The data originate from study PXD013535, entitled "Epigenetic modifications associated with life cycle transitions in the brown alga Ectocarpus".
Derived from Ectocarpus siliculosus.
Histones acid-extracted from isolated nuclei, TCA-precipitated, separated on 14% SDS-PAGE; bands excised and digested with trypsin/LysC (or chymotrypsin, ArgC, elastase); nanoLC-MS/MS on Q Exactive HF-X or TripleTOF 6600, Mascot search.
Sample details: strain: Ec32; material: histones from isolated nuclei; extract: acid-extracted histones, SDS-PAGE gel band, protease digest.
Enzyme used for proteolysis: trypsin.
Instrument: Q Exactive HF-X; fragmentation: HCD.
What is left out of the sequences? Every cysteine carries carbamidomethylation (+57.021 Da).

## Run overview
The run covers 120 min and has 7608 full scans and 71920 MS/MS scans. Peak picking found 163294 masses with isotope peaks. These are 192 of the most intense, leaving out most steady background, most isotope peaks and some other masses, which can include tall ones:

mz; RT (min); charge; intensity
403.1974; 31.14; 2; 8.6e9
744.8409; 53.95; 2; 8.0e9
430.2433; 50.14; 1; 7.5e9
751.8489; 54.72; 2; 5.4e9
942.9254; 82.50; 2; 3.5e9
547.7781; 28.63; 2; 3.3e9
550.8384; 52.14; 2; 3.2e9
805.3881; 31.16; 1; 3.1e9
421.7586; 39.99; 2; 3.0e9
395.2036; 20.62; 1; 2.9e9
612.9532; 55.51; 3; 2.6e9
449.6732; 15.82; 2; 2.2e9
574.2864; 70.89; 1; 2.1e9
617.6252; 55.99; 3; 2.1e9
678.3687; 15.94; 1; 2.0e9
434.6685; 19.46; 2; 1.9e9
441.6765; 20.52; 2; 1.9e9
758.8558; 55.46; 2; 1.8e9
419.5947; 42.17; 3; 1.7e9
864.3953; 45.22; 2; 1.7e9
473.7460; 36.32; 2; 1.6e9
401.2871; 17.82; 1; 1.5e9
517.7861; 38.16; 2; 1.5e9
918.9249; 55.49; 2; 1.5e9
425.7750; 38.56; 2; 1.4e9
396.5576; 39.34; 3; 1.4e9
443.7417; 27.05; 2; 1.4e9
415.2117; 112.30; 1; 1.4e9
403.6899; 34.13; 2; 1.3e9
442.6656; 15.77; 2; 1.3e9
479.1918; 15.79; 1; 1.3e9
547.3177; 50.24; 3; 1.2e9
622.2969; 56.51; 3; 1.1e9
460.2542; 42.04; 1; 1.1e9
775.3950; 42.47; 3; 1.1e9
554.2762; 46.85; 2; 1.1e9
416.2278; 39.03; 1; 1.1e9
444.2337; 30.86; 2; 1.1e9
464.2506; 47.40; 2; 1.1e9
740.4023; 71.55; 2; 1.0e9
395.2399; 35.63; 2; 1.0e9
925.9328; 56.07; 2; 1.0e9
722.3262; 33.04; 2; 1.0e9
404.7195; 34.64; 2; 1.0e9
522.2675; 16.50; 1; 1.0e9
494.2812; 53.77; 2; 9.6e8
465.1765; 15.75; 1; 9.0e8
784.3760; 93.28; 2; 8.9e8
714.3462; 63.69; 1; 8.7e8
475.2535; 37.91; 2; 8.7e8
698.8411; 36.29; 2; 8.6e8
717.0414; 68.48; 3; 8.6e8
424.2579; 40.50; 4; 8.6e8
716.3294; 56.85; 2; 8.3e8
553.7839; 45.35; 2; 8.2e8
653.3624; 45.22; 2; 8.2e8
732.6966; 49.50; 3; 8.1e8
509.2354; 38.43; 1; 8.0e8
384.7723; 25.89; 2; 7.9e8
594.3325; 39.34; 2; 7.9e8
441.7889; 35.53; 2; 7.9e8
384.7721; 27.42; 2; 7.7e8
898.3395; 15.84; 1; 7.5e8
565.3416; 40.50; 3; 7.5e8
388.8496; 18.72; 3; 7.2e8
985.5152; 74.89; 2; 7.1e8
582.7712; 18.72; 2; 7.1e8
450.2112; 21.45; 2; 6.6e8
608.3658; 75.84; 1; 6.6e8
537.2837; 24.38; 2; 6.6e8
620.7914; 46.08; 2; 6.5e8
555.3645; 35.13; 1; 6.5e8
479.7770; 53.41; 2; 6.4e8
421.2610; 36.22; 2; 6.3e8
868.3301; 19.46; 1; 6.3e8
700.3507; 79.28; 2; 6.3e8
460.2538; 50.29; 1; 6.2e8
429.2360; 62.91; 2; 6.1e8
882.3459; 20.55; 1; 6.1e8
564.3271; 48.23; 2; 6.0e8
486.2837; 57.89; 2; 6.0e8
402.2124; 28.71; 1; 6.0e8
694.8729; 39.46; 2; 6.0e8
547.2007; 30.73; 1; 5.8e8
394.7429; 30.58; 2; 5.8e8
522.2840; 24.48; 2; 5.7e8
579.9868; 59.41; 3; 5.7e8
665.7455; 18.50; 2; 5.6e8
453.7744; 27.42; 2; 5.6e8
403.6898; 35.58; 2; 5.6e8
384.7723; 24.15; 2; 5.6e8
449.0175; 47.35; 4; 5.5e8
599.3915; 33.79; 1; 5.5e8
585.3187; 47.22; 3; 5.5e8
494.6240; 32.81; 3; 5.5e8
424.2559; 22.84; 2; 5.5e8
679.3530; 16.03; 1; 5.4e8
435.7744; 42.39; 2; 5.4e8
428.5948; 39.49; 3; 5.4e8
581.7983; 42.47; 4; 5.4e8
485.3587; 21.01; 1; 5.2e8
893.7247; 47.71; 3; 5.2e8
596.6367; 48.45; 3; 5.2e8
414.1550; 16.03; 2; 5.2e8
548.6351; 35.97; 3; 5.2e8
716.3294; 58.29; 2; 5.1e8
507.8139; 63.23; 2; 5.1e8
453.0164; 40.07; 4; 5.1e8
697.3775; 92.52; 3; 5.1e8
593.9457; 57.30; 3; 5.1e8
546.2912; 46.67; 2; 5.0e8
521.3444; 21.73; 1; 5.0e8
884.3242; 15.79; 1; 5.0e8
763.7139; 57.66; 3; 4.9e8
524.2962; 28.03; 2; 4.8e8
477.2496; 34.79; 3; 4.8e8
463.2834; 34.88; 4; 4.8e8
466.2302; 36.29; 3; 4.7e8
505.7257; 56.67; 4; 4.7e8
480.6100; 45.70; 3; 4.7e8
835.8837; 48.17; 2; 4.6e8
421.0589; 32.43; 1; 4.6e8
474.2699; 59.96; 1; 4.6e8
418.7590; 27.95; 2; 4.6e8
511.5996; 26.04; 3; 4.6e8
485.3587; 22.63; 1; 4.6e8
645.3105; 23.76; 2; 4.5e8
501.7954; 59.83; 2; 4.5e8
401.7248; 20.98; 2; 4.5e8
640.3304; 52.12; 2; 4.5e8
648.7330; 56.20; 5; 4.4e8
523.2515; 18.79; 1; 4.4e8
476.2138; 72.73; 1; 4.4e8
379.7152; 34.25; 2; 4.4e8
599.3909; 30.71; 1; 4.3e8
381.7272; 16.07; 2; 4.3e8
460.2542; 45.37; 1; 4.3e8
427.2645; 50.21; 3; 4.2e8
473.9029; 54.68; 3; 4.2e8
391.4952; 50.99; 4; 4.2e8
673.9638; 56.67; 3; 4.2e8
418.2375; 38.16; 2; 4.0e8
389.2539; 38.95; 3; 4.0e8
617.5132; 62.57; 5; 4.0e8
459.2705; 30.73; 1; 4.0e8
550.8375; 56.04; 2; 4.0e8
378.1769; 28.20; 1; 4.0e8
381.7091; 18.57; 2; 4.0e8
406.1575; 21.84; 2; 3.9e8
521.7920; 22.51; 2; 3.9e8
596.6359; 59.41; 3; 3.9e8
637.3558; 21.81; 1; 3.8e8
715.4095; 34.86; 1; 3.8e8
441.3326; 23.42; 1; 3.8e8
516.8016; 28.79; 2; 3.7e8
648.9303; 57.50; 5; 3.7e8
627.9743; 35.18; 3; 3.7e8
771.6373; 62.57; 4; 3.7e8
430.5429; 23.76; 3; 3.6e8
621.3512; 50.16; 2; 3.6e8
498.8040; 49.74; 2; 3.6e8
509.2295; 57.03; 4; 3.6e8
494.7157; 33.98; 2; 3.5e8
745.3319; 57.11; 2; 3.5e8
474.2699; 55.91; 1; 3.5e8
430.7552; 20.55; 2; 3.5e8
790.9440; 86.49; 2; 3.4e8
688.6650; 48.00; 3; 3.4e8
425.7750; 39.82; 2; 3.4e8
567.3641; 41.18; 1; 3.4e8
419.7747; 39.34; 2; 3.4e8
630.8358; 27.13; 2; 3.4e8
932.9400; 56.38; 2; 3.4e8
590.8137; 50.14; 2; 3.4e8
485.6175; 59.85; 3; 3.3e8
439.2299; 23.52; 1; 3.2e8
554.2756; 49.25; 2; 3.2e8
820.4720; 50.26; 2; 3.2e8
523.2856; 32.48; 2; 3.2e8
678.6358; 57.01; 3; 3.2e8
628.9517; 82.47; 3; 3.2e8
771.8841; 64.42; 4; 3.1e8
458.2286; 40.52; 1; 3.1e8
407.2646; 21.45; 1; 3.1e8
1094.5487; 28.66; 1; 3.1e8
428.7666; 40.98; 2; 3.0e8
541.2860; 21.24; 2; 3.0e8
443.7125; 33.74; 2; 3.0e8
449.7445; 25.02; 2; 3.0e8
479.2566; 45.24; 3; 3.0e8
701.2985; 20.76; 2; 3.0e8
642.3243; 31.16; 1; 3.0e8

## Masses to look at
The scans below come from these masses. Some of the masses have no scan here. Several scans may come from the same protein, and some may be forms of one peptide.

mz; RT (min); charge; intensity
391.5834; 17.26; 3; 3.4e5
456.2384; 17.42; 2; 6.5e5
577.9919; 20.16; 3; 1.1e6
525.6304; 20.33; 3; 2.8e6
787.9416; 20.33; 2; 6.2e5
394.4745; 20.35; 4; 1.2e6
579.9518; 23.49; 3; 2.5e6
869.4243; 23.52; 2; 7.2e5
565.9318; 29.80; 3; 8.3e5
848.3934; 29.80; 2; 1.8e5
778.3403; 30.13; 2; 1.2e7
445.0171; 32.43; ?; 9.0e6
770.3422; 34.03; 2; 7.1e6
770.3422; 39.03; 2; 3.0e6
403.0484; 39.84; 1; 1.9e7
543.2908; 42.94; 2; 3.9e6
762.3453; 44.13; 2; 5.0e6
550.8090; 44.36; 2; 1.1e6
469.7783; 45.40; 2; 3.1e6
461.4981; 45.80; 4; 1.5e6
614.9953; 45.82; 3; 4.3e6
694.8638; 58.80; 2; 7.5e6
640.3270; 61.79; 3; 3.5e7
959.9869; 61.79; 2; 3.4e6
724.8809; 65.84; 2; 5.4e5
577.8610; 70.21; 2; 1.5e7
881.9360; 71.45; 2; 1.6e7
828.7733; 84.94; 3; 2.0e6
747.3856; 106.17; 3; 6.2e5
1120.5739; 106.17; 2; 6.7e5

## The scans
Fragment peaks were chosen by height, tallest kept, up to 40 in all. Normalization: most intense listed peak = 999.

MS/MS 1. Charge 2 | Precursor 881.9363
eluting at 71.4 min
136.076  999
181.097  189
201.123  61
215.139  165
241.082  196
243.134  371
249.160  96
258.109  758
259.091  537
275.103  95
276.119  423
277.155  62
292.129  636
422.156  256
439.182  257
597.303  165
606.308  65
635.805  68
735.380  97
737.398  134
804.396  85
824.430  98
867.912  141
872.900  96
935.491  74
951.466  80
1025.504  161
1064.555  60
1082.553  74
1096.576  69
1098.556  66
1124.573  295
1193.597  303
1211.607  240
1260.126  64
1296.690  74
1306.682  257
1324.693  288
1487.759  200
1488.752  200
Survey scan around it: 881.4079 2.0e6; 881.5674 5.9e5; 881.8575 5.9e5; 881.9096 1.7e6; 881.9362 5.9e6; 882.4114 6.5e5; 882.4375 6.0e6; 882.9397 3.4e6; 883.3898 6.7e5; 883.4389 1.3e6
Identified fragments:
Imm-Y 136.076
int. SL 201.123
a2 215.139
b2 243.134
int. LY-CO 249.160
y2-H2O 258.109
y2-NH3 259.091
y2 276.119
int. LY 277.155
int. YQ 292.129
y3-NH3 422.156
y3 439.182
b11-H2O²⁺ 597.303
b11²⁺ 606.308
b13-H2O²⁺ 735.380
b6 737.398
b7 824.430
b9 1025.504
a10 1096.576
b10 1124.573
b11-H2O 1193.597
b11 1211.607
a12 1296.690
b12-H2O 1306.682
b12 1324.693
b13 1487.759
b13 isotope 1488.752
Top hit: IEFPIHSSNVSLYQE
ID confidence: very high
From: Large ribosomal subunit protein uL24c (rpl24, D1J741)

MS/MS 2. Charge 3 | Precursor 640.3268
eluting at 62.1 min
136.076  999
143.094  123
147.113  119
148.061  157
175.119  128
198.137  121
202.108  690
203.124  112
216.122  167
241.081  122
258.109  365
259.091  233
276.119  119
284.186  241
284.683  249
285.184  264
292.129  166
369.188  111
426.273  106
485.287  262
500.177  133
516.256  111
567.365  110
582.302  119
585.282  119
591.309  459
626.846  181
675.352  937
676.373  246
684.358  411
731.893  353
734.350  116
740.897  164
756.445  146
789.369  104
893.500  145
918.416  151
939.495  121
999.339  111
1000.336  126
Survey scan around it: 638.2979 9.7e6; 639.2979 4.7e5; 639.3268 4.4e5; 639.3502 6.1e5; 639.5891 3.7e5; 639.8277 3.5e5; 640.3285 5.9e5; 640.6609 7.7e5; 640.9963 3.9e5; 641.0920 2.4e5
Relative to scan 1, this peptide measures about 156.10 Da heavier. The peaks in common include scan 1's y2. Moved by the same mass, divided by the ion's charge: scan 1's b6 to 893.500 (b7 here), b11²⁺ to 684.358 (b12²⁺ here).
Identified fragments:
Imm-Y 136.076
y1 148.061
y2-H2O 258.109
y2-NH3 259.091
y2 276.119
int. YQ 292.129
b10-H2O²⁺ 582.302
b10²⁺ 591.309
b12-H2O²⁺ 675.352
b12²⁺ 684.358
b13-H2O²⁺ 731.893
b13²⁺ 740.897
b6 756.445
b7 893.500
Top hit: RIEFPIHSSNVSLYQE
ID confidence: high
From: Large ribosomal subunit protein uL24c (rpl24, D1J741)

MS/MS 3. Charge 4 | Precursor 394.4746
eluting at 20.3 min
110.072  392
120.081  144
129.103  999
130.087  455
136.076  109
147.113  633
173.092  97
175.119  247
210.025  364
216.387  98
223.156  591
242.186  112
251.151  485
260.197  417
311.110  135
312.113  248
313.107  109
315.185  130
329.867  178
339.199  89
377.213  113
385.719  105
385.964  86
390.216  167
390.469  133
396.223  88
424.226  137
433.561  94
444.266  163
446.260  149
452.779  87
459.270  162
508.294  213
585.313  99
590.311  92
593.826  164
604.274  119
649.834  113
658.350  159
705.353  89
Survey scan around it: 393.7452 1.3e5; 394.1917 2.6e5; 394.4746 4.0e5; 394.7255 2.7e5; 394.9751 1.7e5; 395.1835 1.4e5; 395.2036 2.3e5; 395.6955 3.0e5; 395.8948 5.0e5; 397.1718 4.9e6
Identified fragments:
Imm-H 110.072
y1-H2O 129.103
y1-NH3 130.087
y1 147.113
a2 223.156
y2-H2O 242.186
b2 251.151
y2 260.197
b9³⁺ 339.199
b10³⁺ 377.213
prec-NH3⁴⁺ 390.216
prec-NH3⁴⁺ isotope 390.469
b11³⁺ 396.223
b8²⁺ 444.266
y4 446.260
b4-NH3 459.270
b9²⁺ 508.294
b11-NH3²⁺ 585.313
y11-NH3²⁺ 590.311
b11²⁺ 593.826
b12-NH3²⁺ 649.834
b12²⁺ 658.350
Top hit: HIKPTRPGQNGEIK
ID confidence: very high
From: Large ribosomal subunit protein uL24c (rpl24, D1J741)

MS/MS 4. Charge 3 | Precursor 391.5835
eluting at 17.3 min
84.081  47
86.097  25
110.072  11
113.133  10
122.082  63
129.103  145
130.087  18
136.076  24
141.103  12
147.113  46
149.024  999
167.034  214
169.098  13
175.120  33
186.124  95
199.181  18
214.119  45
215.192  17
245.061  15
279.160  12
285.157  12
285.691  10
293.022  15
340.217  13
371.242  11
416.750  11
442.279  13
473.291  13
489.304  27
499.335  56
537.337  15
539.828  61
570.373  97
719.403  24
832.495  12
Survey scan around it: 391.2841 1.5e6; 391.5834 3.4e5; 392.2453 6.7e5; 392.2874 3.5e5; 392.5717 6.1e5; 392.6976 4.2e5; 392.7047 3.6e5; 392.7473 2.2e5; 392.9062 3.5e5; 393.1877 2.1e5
Identified fragments:
Imm-K-NH3 84.081
Imm-L/I 86.097
y1-H2O 129.103
y1-NH3 130.087
y1 147.113
y2-H2O 186.124
y8²⁺ 416.750
y9²⁺ 473.291
y10²⁺ 537.337
y7 719.403
y8 832.495
Top hit: VKIISGKDKGK
ID confidence: high
From: Large ribosomal subunit protein uL24c (rpl24, D1J741)

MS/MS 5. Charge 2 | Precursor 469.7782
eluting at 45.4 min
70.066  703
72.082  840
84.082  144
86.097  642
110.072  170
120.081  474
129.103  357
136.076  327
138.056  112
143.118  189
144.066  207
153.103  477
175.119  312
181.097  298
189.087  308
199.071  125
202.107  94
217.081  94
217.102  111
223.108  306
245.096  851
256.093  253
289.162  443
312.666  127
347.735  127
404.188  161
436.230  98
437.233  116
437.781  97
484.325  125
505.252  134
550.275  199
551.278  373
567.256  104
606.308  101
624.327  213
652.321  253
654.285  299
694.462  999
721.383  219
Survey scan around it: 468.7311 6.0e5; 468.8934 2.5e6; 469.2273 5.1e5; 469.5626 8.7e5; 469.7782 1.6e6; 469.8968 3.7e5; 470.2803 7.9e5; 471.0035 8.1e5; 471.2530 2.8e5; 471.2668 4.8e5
Identified fragments: none
Top hit: unidentified

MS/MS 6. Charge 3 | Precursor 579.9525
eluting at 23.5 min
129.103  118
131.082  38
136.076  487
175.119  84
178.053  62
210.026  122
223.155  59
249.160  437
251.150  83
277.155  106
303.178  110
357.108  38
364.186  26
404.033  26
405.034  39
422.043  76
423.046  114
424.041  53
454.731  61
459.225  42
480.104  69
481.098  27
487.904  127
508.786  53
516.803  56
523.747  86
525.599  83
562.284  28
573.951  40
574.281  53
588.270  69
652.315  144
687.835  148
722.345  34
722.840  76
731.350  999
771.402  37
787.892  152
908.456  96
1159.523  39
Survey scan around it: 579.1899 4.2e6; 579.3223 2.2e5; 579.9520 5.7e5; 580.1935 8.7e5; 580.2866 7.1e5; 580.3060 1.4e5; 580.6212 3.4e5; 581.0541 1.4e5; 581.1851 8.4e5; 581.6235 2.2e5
Identified fragments:
Imm-Y 136.076
y1 175.119
a2 249.160
b2 277.155
y2 303.178
b3 364.186
y7²⁺ 459.225
y12³⁺ 487.904
y8²⁺ 523.747
y13³⁺ 525.599
prec-H2O³⁺ 573.951
prec-NH3³⁺ 574.281
y9²⁺ 588.270
y10²⁺ 652.315
y11²⁺ 687.835
y12-H2O²⁺ 722.345
y12-NH3²⁺ 722.840
y12²⁺ 731.350
y13²⁺ 787.892
Top hit: YLSAKEEREAEEQR
ID confidence: very high
From: Uncharacterized protein (Esi_0139_0070, D7FK21)

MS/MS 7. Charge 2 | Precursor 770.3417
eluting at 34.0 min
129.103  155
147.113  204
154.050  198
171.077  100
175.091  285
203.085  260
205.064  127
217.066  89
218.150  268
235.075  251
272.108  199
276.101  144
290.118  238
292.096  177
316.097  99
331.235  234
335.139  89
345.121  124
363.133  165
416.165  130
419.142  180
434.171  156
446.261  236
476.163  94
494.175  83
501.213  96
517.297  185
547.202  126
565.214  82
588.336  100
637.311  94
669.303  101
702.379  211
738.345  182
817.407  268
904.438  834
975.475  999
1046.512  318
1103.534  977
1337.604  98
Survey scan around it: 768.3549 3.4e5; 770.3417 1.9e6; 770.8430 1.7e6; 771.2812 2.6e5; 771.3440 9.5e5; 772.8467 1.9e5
Identified fragments:
y1-H2O 129.103
y1 147.113
a2 175.091
b2 203.085
int. M(ox)G 205.064
int. SM(ox)-H2O 217.066
y2 218.150
int. SM(ox) 235.075
b3-H2O 272.108
int. M(ox)GA 276.101
b3 290.118
int. SM(ox)G 292.096
y3 331.235
int. ASM(ox)G 363.133
b4-H2O 419.142
y4 446.261
b5-H2O 476.163
b5 494.175
b6-CH4SO 501.213
y5 517.297
b6-H2O 547.202
b6 565.214
y6 588.336
y14²⁺ 669.303
y7 702.379
prec-CH4SO²⁺ 738.345
y8 817.407
y9 904.438
y10 975.475
y11 1046.512
y12 1103.534
y14 1337.604
Top hit: MASM(ox)GAASDNAADLAK
ID confidence: very high
From: ATP synthase gamma chain, chloroplastic (ATP, D8LBF0)

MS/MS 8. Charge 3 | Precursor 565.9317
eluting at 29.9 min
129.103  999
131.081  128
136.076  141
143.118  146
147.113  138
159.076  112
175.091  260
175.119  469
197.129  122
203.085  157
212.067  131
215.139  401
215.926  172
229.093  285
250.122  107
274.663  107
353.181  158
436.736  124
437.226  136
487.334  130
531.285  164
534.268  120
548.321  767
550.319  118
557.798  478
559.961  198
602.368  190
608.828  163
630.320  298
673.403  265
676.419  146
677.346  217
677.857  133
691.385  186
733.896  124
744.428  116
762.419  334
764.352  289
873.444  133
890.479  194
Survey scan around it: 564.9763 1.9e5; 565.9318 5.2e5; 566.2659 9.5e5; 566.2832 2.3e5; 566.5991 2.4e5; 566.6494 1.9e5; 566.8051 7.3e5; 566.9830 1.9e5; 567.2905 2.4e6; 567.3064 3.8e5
Against scan 7, the neutral mass is about 156.10 Da heavier. The peaks in common include scan 7's b2. Moved by the same mass: that scan's y3 to 487.334 (y4 here), y4 to 602.368 (y5 here), y5 to 673.403 (y6 here), y6 to 744.428 (y7 here).
Identified fragments:
a2 175.091
y1 175.119
b2 203.085
y4 487.334
y5 602.368
y13²⁺ 630.320
y6 673.403
y7 744.428
Top hit: MASM(ox)GAASDNAADLAKR
ID confidence: high
From: ATP synthase gamma chain, chloroplastic (ATP, D8LBF0)

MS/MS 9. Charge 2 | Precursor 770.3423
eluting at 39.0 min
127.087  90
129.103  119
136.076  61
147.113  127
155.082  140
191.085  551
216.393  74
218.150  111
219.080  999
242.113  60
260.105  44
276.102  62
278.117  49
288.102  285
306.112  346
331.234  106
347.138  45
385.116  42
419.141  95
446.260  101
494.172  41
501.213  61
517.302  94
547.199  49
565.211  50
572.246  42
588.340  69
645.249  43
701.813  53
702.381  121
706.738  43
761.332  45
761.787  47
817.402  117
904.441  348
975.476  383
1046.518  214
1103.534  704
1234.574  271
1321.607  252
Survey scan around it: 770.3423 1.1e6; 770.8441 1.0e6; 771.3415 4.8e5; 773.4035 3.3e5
Same precursor as scan 7, but 5 min later. A modification may sit on another residue here, which would move the fragments between the two sites. Shared peaks include scan 7's y5, y6, y7, y8, y9, y10, y11 and y12.
Identified fragments:
y1-H2O 129.103
y1 147.113
b2-CH4SO 155.082
a2 191.085
y2 218.150
b2 219.080
b3-CH4SO 242.113
int. MGA 260.105
int. SMG 276.102
a3 278.117
b3-H2O 288.102
b3 306.112
y3 331.234
int. ASMG 347.138
b4-H2O 419.141
y4 446.260
b5 494.172
b6-CH4SO 501.213
y5 517.302
b6-H2O 547.199
b6 565.211
y6 588.340
y7 702.381
prec-H2O²⁺ 761.332
y8 817.402
y9 904.441
y10 975.476
y11 1046.518
y12 1103.534
y13 1234.574
y14 1321.607
Top hit: M(ox)ASMGAASDNAADLAK
ID confidence: very high
From: ATP synthase gamma chain, chloroplastic (ATP, D8LBF0)

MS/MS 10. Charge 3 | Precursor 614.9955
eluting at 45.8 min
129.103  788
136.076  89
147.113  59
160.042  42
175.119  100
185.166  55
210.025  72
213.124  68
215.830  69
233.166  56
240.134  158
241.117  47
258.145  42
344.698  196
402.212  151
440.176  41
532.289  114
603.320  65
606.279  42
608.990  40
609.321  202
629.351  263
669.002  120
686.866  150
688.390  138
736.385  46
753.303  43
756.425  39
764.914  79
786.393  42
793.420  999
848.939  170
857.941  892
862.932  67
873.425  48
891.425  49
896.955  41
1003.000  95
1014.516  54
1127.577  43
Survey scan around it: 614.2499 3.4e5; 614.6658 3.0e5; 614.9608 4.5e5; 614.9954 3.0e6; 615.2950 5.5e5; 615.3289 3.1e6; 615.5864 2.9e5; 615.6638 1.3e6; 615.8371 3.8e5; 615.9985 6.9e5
Identified fragments:
Imm-Y 136.076
y1 175.119
b2-H2O 240.134
b2-NH3 241.117
b2 258.145
y5²⁺ 344.698
y6²⁺ 402.212
y4 532.289
prec-H2O³⁺ 608.990
prec-NH3³⁺ 609.321
y10²⁺ 629.351
y11²⁺ 686.866
y5 688.390
y13²⁺ 764.914
y14²⁺ 793.420
y15-H2O²⁺ 848.939
y15²⁺ 857.941
y9-NH3 1127.577
Top hit: KEGGVDIIVEDRPYPR
ID confidence: very high
From: Uncharacterized protein (Esi_0139_0070, D7FK21)

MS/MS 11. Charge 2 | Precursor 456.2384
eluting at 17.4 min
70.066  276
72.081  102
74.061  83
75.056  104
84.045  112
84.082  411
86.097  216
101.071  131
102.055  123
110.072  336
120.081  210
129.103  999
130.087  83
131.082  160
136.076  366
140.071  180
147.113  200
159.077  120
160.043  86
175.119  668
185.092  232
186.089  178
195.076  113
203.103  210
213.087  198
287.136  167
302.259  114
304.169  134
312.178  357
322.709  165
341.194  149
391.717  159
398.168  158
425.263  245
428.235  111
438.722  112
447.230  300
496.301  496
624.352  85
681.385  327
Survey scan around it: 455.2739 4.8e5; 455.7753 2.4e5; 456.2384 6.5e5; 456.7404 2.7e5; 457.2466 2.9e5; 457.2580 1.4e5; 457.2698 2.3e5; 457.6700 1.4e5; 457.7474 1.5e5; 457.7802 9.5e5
Identified fragments:
Imm-T 74.061
Imm-E-H2O 84.045
Imm-L/I 86.097
Imm-Q 101.071
a1 102.055
Imm-H 110.072
int. TG-CO 131.082
int. TG 159.077
y1 175.119
int. GQ 186.089
a2 203.103
b2-H2O 213.087
int. TGQ 287.136
y5-NH3²⁺ 304.169
y2 312.178
y6²⁺ 341.194
y7²⁺ 391.717
b4-H2O 398.168
y3 425.263
prec-H2O²⁺ 447.230
y4 496.301
y6 681.385
Top hit: ETGQALHR
ID confidence: very high
From: Carbonic anhydrase (Esi_0174_0029, D8LGM4)

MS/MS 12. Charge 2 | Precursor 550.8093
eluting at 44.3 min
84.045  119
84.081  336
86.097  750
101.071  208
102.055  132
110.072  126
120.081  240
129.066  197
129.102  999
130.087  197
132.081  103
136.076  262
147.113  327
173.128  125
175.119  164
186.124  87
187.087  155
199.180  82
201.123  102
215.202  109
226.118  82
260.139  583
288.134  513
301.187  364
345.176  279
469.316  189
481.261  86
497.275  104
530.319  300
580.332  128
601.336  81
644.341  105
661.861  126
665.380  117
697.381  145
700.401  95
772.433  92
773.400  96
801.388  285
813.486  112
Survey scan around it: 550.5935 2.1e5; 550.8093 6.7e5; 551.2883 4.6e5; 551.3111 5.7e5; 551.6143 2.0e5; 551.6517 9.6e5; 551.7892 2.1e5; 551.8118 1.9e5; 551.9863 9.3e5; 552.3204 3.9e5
Identified fragments:
Imm-Q-NH3 84.045
Imm-K-NH3 84.081
Imm-L/I 86.097
Imm-Q 101.071
y1-H2O 102.055
a2 260.139
b2 288.134
y3 345.176
int. IVKQ 469.316
y5 601.336
y6 700.401
y7 813.486
Top hit: TWIVKQPQT
ID confidence: very high
From: Uncharacterized protein (Esi_0139_0070, D7FK21)

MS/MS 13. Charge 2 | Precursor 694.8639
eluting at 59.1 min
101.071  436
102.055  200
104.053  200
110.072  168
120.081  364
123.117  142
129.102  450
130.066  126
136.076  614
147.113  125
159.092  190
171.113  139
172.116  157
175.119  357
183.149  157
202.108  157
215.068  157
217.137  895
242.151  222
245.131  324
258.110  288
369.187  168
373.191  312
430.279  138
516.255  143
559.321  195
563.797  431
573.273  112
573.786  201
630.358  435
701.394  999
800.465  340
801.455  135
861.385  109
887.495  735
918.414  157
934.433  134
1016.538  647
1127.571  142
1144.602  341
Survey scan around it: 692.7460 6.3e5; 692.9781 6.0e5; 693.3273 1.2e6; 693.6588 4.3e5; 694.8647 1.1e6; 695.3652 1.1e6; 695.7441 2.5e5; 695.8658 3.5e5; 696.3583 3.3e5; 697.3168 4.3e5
Identified fragments:
Imm-Q 101.071
Imm-E 102.055
Imm-M 104.053
int. VA 171.113
y1 175.119
a2 217.137
int. LQ 242.151
b2 245.131
int. QE 258.110
b3 373.191
y4 430.279
y5 559.321
y11-H2O²⁺ 563.797
y6 630.358
y7 701.394
y8 800.465
y9 887.495
y10 1016.538
y11-NH3 1127.571
y11 1144.602
Top hit: MLQESVAAELAAR
ID confidence: very high
From: ATP synthase gamma chain, chloroplastic (ATP, D8LBF0)

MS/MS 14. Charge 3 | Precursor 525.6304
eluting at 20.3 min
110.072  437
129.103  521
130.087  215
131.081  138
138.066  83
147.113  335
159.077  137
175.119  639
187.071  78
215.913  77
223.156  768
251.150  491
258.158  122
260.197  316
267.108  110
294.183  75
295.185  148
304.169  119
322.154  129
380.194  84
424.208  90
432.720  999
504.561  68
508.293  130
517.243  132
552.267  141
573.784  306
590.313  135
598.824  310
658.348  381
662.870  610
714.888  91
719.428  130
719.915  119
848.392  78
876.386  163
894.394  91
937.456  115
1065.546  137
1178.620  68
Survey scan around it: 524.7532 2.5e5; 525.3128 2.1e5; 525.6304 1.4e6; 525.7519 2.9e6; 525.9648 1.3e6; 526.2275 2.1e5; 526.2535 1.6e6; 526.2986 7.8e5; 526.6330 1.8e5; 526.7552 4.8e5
The same neutral mass as scan 3, at another charge and at about the same time. Shared peaks include that scan's b2, b9²⁺, b12²⁺, y1 and y2.
Identified fragments:
Imm-H 110.072
y1-H2O 129.103
y1-NH3 130.087
y1 147.113
int. GE-CO 159.077
int. GE 187.071
a2 223.156
b2 251.150
int. TR 258.158
y2 260.197
b9²⁺ 508.293
y11-NH3²⁺ 590.313
y11²⁺ 598.824
b12²⁺ 658.348
y12²⁺ 662.870
b13²⁺ 714.888
y11-H2O 1178.620
Top hit: HIKPTRPGQNGEIK
ID confidence: high
From: Large ribosomal subunit protein uL24c (rpl24, D1J741)

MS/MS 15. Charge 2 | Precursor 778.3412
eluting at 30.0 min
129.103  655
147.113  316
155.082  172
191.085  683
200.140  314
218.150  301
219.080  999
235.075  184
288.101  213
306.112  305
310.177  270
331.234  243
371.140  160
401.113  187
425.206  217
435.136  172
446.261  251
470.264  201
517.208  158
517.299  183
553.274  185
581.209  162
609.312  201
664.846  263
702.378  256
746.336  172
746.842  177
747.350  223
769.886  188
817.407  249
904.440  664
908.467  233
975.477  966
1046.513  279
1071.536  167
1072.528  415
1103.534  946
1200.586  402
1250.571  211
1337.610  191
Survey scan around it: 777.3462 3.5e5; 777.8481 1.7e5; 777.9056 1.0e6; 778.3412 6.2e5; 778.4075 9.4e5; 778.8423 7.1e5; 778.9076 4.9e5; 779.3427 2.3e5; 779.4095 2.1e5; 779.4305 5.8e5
Relative to scan 9, this peptide measures about 16.00 Da heavier. Recurring here: scan 9's y4, y5, y7, y8, y9, y10, y11 and y12. Moved by the same mass: scan 9's b6 to 581.209, y13 to 1250.571, y14 to 1337.610.
Identified fragments:
y1-H2O 129.103
y1 147.113
b2-CH4SO 155.082
a2 191.085
y2-H2O 200.140
y2 218.150
b2 219.080
int. SM(ox) 235.075
b3-H2O 288.101
b3 306.112
y3 331.234
b4-H2O 435.136
y4 446.261
b6-CH4SO 517.208
y5 517.299
b6 581.209
y7 702.378
y8 817.407
y9 904.440
y10 975.477
y11 1046.513
y12 1103.534
y13 1250.571
y14 1337.610
Top hit: M(ox)ASM(ox)GAASDNAADLAK
ID confidence: very high
From: ATP synthase gamma chain, chloroplastic (ATP, D8LBF0)

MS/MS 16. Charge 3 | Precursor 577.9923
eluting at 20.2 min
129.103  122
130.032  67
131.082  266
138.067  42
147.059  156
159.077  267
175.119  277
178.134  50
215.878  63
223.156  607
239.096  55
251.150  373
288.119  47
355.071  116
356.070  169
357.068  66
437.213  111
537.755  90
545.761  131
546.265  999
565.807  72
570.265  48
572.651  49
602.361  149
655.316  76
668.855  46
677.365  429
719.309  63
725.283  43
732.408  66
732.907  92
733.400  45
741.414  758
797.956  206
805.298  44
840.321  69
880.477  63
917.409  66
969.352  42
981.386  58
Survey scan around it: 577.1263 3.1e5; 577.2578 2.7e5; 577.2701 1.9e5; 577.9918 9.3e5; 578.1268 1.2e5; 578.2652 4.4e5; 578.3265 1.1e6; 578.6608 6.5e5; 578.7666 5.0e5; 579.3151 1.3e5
Against scan 14, this peptide measures about 157.09 Da heavier. Recurring here: that scan's b2. Moved by the same mass, divided by the ion's charge: that scan's y11²⁺ to 677.365 (y12²⁺ here), y12²⁺ to 741.414 (y13²⁺ here).
Identified fragments:
y1 175.119
a2 223.156
b2 251.150
b10²⁺ 565.807
y5 602.361
y12-NH3²⁺ 668.855
y12²⁺ 677.365
y13-H2O²⁺ 732.408
y13-NH3²⁺ 732.907
y13²⁺ 741.414
y14²⁺ 797.956
Top hit: HIKPTRPGQN(deam)GEIKR
ID confidence: moderate
From: Large ribosomal subunit protein uL24c (rpl24, D1J741), if the peptide is right

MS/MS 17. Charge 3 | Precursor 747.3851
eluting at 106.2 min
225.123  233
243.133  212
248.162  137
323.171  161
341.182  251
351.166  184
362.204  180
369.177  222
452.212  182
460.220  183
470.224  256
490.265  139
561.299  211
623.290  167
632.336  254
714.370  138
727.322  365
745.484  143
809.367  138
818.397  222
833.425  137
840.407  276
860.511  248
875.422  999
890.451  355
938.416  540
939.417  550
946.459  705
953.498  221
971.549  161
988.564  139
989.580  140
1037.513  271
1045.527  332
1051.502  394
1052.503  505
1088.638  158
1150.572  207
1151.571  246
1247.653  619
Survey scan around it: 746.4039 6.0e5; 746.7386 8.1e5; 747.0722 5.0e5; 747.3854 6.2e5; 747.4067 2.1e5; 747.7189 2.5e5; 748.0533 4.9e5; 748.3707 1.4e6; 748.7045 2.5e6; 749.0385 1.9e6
Identified fragments:
int. EL-H2O 225.123
int. EL 243.133
a4 341.182
b4-H2O 351.166
y4 362.204
b4 369.177
b5-H2O 452.212
b5 470.224
y5 490.265
y6 561.299
y7 632.336
b7 727.322
y9 818.397
b8 840.407
y10 875.422
y11 946.459
b9 953.498
y12 1045.527
Top hit: (pyro)-QASVTQELLEIVAGADAAQSGAK
ID confidence: very high
From: ATP synthase gamma chain, chloroplastic (ATP, D8LBF0)

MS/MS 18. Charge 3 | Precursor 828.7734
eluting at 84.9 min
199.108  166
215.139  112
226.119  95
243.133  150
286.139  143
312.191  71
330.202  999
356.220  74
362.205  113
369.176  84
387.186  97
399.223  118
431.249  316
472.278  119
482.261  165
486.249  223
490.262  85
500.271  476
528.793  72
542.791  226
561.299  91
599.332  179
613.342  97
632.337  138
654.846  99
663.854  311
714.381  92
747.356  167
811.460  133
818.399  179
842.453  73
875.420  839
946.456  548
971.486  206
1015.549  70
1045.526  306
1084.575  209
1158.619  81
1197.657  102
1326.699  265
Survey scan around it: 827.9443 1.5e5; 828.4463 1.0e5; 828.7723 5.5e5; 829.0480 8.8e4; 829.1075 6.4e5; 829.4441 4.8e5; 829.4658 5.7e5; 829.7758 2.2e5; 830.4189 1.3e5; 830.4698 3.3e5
Relative to scan 17, the neutral mass is about 244.16 Da heavier. The peaks in common include scan 17's y4, y5, y6, y7, y9, y10, y11 and y12. Shifted by that mass: that scan's b4 to 613.342 (b6 here), b5 to 714.381 (b7 here), b7 to 971.486 (b9 here), b8 to 1084.575 (b10 here), b9 to 1197.657 (b11 here).
Identified fragments:
int. EL-CO 215.139
int. EL 243.133
int. ELL 356.220
y4 362.205
b9²⁺ 486.249
y5 490.262
b10²⁺ 542.791
y6 561.299
b11²⁺ 599.332
b6 613.342
y7 632.337
b12-H2O²⁺ 654.846
b12²⁺ 663.854
b7 714.381
y8 747.356
y9 818.399
b8 842.453
y10 875.420
y11 946.456
b9 971.486
y12 1045.526
b10 1084.575
y13 1158.619
b11 1197.657
b12 1326.699
Top hit: ARQASVTQELLEIVAGADAAQSGAK
ID confidence: very high
From: ATP synthase gamma chain, chloroplastic (ATP, D8LBF0)

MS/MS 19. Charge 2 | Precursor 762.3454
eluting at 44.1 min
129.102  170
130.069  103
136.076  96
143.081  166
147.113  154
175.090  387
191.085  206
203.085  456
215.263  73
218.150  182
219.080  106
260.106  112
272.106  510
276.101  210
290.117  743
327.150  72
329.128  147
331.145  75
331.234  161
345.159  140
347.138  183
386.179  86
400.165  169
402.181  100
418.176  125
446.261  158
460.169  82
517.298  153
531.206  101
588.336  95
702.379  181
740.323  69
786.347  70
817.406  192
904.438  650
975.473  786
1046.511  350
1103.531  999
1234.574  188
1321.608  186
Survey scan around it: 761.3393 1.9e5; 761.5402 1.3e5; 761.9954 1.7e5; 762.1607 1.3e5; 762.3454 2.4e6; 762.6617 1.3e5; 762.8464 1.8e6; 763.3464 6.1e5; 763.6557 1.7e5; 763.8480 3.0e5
Relative to scan 7, this peptide measures about 15.99 Da lighter. The peaks in common include scan 7's y5, y6, y7, y8, y9, y10, y11 and y12. Shifted by that mass: scan 7's y14 to 1321.608.
Identified fragments:
y1-H2O 129.102
int. AA 143.081
y1 147.113
a2 175.090
int. SM-CO 191.085
b2 203.085
y2 218.150
int. SM 219.080
int. MGA 260.106
b3-H2O 272.106
int. SMG 276.101
b3 290.117
int. MGAA 331.145
y3 331.234
int. ASMG 347.138
y4 446.261
b5-H2O 460.169
y5 517.298
b6-H2O 531.206
y6 588.336
y7 702.379
y8 817.406
y9 904.438
y10 975.473
y11 1046.511
y12 1103.531
y13 1234.574
y14 1321.608
Top hit: MASMGAASDNAADLAK
ID confidence: very high
From: ATP synthase gamma chain, chloroplastic (ATP, D8LBF0)

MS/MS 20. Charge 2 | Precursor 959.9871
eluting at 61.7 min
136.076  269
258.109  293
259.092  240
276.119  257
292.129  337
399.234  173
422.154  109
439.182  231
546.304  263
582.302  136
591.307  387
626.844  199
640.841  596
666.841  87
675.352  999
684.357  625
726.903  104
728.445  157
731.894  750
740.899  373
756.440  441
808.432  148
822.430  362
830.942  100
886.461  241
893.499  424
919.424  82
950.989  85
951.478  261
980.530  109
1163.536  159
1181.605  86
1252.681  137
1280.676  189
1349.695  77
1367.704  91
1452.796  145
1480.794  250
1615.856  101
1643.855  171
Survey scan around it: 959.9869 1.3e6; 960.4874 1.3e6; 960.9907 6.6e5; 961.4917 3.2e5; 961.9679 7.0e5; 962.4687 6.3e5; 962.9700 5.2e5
The same neutral mass as scan 2, in a different charge state and at about the same time. The peaks in common include that scan's b6, b7, b10²⁺, b12²⁺, b13²⁺ and y2.
Identified fragments:
Imm-Y 136.076
y2-H2O 258.109
y2-NH3 259.092
y2 276.119
int. YQ 292.129
b3 399.234
y3-NH3 422.154
y3 439.182
b4 546.304
b10-H2O²⁺ 582.302
b10²⁺ 591.307
b11²⁺ 640.841
b12-H2O²⁺ 675.352
b12²⁺ 684.357
a6 728.445
b13-H2O²⁺ 731.894
b13²⁺ 740.899
b6 756.440
b14²⁺ 822.430
b15²⁺ 886.461
b7 893.499
prec-H2O²⁺ 950.989
prec-NH3²⁺ 951.478
b8 980.530
y10 1163.536
b10 1181.605
a11 1252.681
b11 1280.676
b12-H2O 1349.695
b12 1367.704
a13 1452.796
b13 1480.794
a14 1615.856
b14 1643.855
Top hit: RIEFPIHSSNVSLYQE
ID confidence: very high
From: Large ribosomal subunit protein uL24c (rpl24, D1J741)

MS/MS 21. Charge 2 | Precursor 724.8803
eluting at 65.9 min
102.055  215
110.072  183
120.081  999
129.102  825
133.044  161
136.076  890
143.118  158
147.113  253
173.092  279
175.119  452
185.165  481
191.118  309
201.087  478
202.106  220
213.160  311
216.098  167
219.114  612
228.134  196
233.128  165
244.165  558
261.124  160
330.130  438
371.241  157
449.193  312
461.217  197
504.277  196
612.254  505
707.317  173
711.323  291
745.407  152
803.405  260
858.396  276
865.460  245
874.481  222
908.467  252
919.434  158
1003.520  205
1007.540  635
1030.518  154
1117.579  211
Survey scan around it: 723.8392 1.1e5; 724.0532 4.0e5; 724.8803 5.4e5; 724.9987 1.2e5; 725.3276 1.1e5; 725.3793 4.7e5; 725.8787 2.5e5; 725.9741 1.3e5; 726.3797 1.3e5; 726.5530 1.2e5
Identified fragments:
Imm-E 102.055
Imm-F 120.081
y1-H2O 129.102
y1 147.113
a2 191.118
b2 219.114
y2 244.165
y7 874.481
y8 1003.520
y9 1117.579
Top hit: FALNEFNQIQPK
ID confidence: very high
From: Eukaryotic translation initiation factor 3 k subunit (EIF3k, D8LF51)

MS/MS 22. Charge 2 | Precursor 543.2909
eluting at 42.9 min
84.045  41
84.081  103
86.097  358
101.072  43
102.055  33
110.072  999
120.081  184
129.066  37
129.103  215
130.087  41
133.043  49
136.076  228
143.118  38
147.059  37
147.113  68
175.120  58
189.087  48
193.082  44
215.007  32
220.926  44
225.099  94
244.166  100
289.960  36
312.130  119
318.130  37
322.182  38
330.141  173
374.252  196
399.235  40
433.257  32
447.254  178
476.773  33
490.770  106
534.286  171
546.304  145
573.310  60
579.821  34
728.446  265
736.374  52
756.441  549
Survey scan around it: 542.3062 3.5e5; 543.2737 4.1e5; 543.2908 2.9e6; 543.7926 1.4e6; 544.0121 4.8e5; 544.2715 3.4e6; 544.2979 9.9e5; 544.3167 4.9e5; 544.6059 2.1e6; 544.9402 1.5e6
Against scan 20, this peptide measures about 833.39 Da lighter. The peaks in common include scan 20's b3, b4 and b6. Shifted by that mass: that scan's y10 to 330.141 (y3 here).
Identified fragments:
Imm-E-H2O 84.045
Imm-L/I 86.097
Imm-E 102.055
Imm-H 110.072
Imm-F 120.081
y2 193.082
int. HS 225.099
y3-H2O 312.130
b5²⁺ 322.182
y3 330.141
b3 399.235
b7²⁺ 447.254
b8²⁺ 490.770
prec-H2O²⁺ 534.286
b4 546.304
a6 728.446
b6 756.441
Top hit: RIEFPIHSS
ID confidence: very high
From: Large ribosomal subunit protein uL24c (rpl24, D1J741)

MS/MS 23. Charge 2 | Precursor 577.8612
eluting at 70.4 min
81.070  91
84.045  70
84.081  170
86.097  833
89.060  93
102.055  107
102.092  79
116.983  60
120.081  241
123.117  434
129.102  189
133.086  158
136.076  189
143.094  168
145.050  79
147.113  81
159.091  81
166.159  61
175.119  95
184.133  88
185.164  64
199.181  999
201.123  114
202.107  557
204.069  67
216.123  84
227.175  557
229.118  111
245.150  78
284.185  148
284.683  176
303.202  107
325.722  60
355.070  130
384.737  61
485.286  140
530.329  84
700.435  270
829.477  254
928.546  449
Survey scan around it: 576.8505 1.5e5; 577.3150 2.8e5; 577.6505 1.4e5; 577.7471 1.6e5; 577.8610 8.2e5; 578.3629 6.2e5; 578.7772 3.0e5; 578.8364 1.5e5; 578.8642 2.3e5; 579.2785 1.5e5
Identified fragments:
Imm-E-H2O 84.045
Imm-K-NH3 84.081
Imm-L/I 86.097
Imm-E 102.055
y1-H2O 129.102
y1 147.113
a2 199.181
int. VE-CO 201.123
b2 227.175
int. VE 229.118
y3 303.202
y5 530.329
y7 700.435
y8 829.477
y9 928.546
Top hit: LIVEGINIGVK
ID confidence: very high
From: Large ribosomal subunit protein uL24c (rpl24, D1J741)

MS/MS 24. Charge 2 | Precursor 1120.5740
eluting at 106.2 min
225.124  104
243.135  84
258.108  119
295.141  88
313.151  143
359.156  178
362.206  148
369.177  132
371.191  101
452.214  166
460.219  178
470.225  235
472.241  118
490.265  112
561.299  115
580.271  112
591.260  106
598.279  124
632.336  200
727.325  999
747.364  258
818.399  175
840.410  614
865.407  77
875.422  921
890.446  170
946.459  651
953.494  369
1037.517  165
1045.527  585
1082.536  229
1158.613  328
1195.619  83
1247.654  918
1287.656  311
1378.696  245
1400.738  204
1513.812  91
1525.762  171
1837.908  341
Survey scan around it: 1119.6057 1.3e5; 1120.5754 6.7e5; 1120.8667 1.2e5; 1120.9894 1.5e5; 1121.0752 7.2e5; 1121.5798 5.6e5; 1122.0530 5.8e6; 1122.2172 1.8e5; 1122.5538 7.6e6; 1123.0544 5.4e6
Same neutral mass as scan 17, at another charge and at about the same time. The peaks in common include scan 17's y4, y5, y6, y7, y9, y10, y11 and y12.
Identified fragments:
int. EL-H2O 225.124
int. EL 243.135
int. QE 258.108
int. TQE 359.156
y4 362.206
b4 369.177
int. QEL 371.191
b5-H2O 452.214
b5 470.225
int. TQEL 472.241
y5 490.265
y6 561.299
b6-H2O 580.271
b6 598.279
y7 632.336
b7 727.325
y8 747.364
y9 818.399
b8 840.410
y10 875.422
y11 946.459
b9 953.494
y12 1045.527
b10 1082.536
y13 1158.613
b11 1195.619
y14 1287.656
y15 1400.738
y16 1513.812
Top hit: (pyro)-QASVTQELLEIVAGADAAQSGAK
ID confidence: very high
From: ATP synthase gamma chain, chloroplastic (ATP, D8LBF0)

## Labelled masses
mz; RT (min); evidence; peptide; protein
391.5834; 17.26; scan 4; VKIISGKDKGK; rpl24
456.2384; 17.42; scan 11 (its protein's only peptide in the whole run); ETGQALHR; Carbonic anhydrase (D8LGM4) (rests on one peptide)
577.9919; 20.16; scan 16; HIKPTRPGQN(deam)GEIKR (uncertain); rpl24, if the peptide is right
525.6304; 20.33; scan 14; HIKPTRPGQNGEIK; rpl24
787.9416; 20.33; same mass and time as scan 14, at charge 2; HIKPTRPGQNGEIK; rpl24
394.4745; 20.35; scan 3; HIKPTRPGQNGEIK; rpl24
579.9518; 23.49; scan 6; YLSAKEEREAEEQR; Uncharacterized protein (D7FK21)
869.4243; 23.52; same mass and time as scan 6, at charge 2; YLSAKEEREAEEQR; Uncharacterized protein (D7FK21)
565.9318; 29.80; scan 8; MASM(ox)GAASDNAADLAKR; ATP
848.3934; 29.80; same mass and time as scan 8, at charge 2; MASM(ox)GAASDNAADLAKR; ATP
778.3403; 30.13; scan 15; M(ox)ASM(ox)GAASDNAADLAK; ATP
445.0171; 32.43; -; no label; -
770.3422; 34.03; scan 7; MASM(ox)GAASDNAADLAK; ATP
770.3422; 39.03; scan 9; M(ox)ASMGAASDNAADLAK; ATP
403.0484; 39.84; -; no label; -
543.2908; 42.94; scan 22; RIEFPIHSS; rpl24
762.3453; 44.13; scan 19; MASMGAASDNAADLAK; ATP
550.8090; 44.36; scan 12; TWIVKQPQT; Uncharacterized protein (D7FK21)
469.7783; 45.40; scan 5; no label; -
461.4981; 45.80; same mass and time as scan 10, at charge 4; KEGGVDIIVEDRPYPR; Uncharacterized protein (D7FK21)
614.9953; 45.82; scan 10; KEGGVDIIVEDRPYPR; Uncharacterized protein (D7FK21)
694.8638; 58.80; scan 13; MLQESVAAELAAR; ATP
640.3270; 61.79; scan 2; RIEFPIHSSNVSLYQE; rpl24
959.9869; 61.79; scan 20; RIEFPIHSSNVSLYQE; rpl24
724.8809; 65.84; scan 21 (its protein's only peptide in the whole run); FALNEFNQIQPK; EIF3k (rests on one peptide)
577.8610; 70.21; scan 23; LIVEGINIGVK; rpl24
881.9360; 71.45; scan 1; IEFPIHSSNVSLYQE; rpl24
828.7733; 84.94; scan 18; ARQASVTQELLEIVAGADAAQSGAK; ATP
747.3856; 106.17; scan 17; (pyro)-QASVTQELLEIVAGADAAQSGAK; ATP
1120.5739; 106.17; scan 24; (pyro)-QASVTQELLEIVAGADAAQSGAK; ATP

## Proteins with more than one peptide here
- Scans 1, 2, 3, 4, 14, 20, 22 and 23: 6 peptides of Large ribosomal subunit protein uL24c (rpl24, D1J741). These scans cover residues 19-29 and 43-83 of its 83 residues. Scan 16 may belong here too.
- Scans 6, 10 and 12: 3 peptides of Uncharacterized protein (Esi_0139_0070, D7FK21). These scans cover residues 522-535, 557-572 and 604-612 of its 612 residues.
- Scans 7, 8, 9, 13, 15, 17, 18, 19 and 24: 5 peptides of ATP synthase gamma chain, chloroplastic (ATP, D8LBF0). These scans cover residues 315-344 and 352-376 of its 376 residues.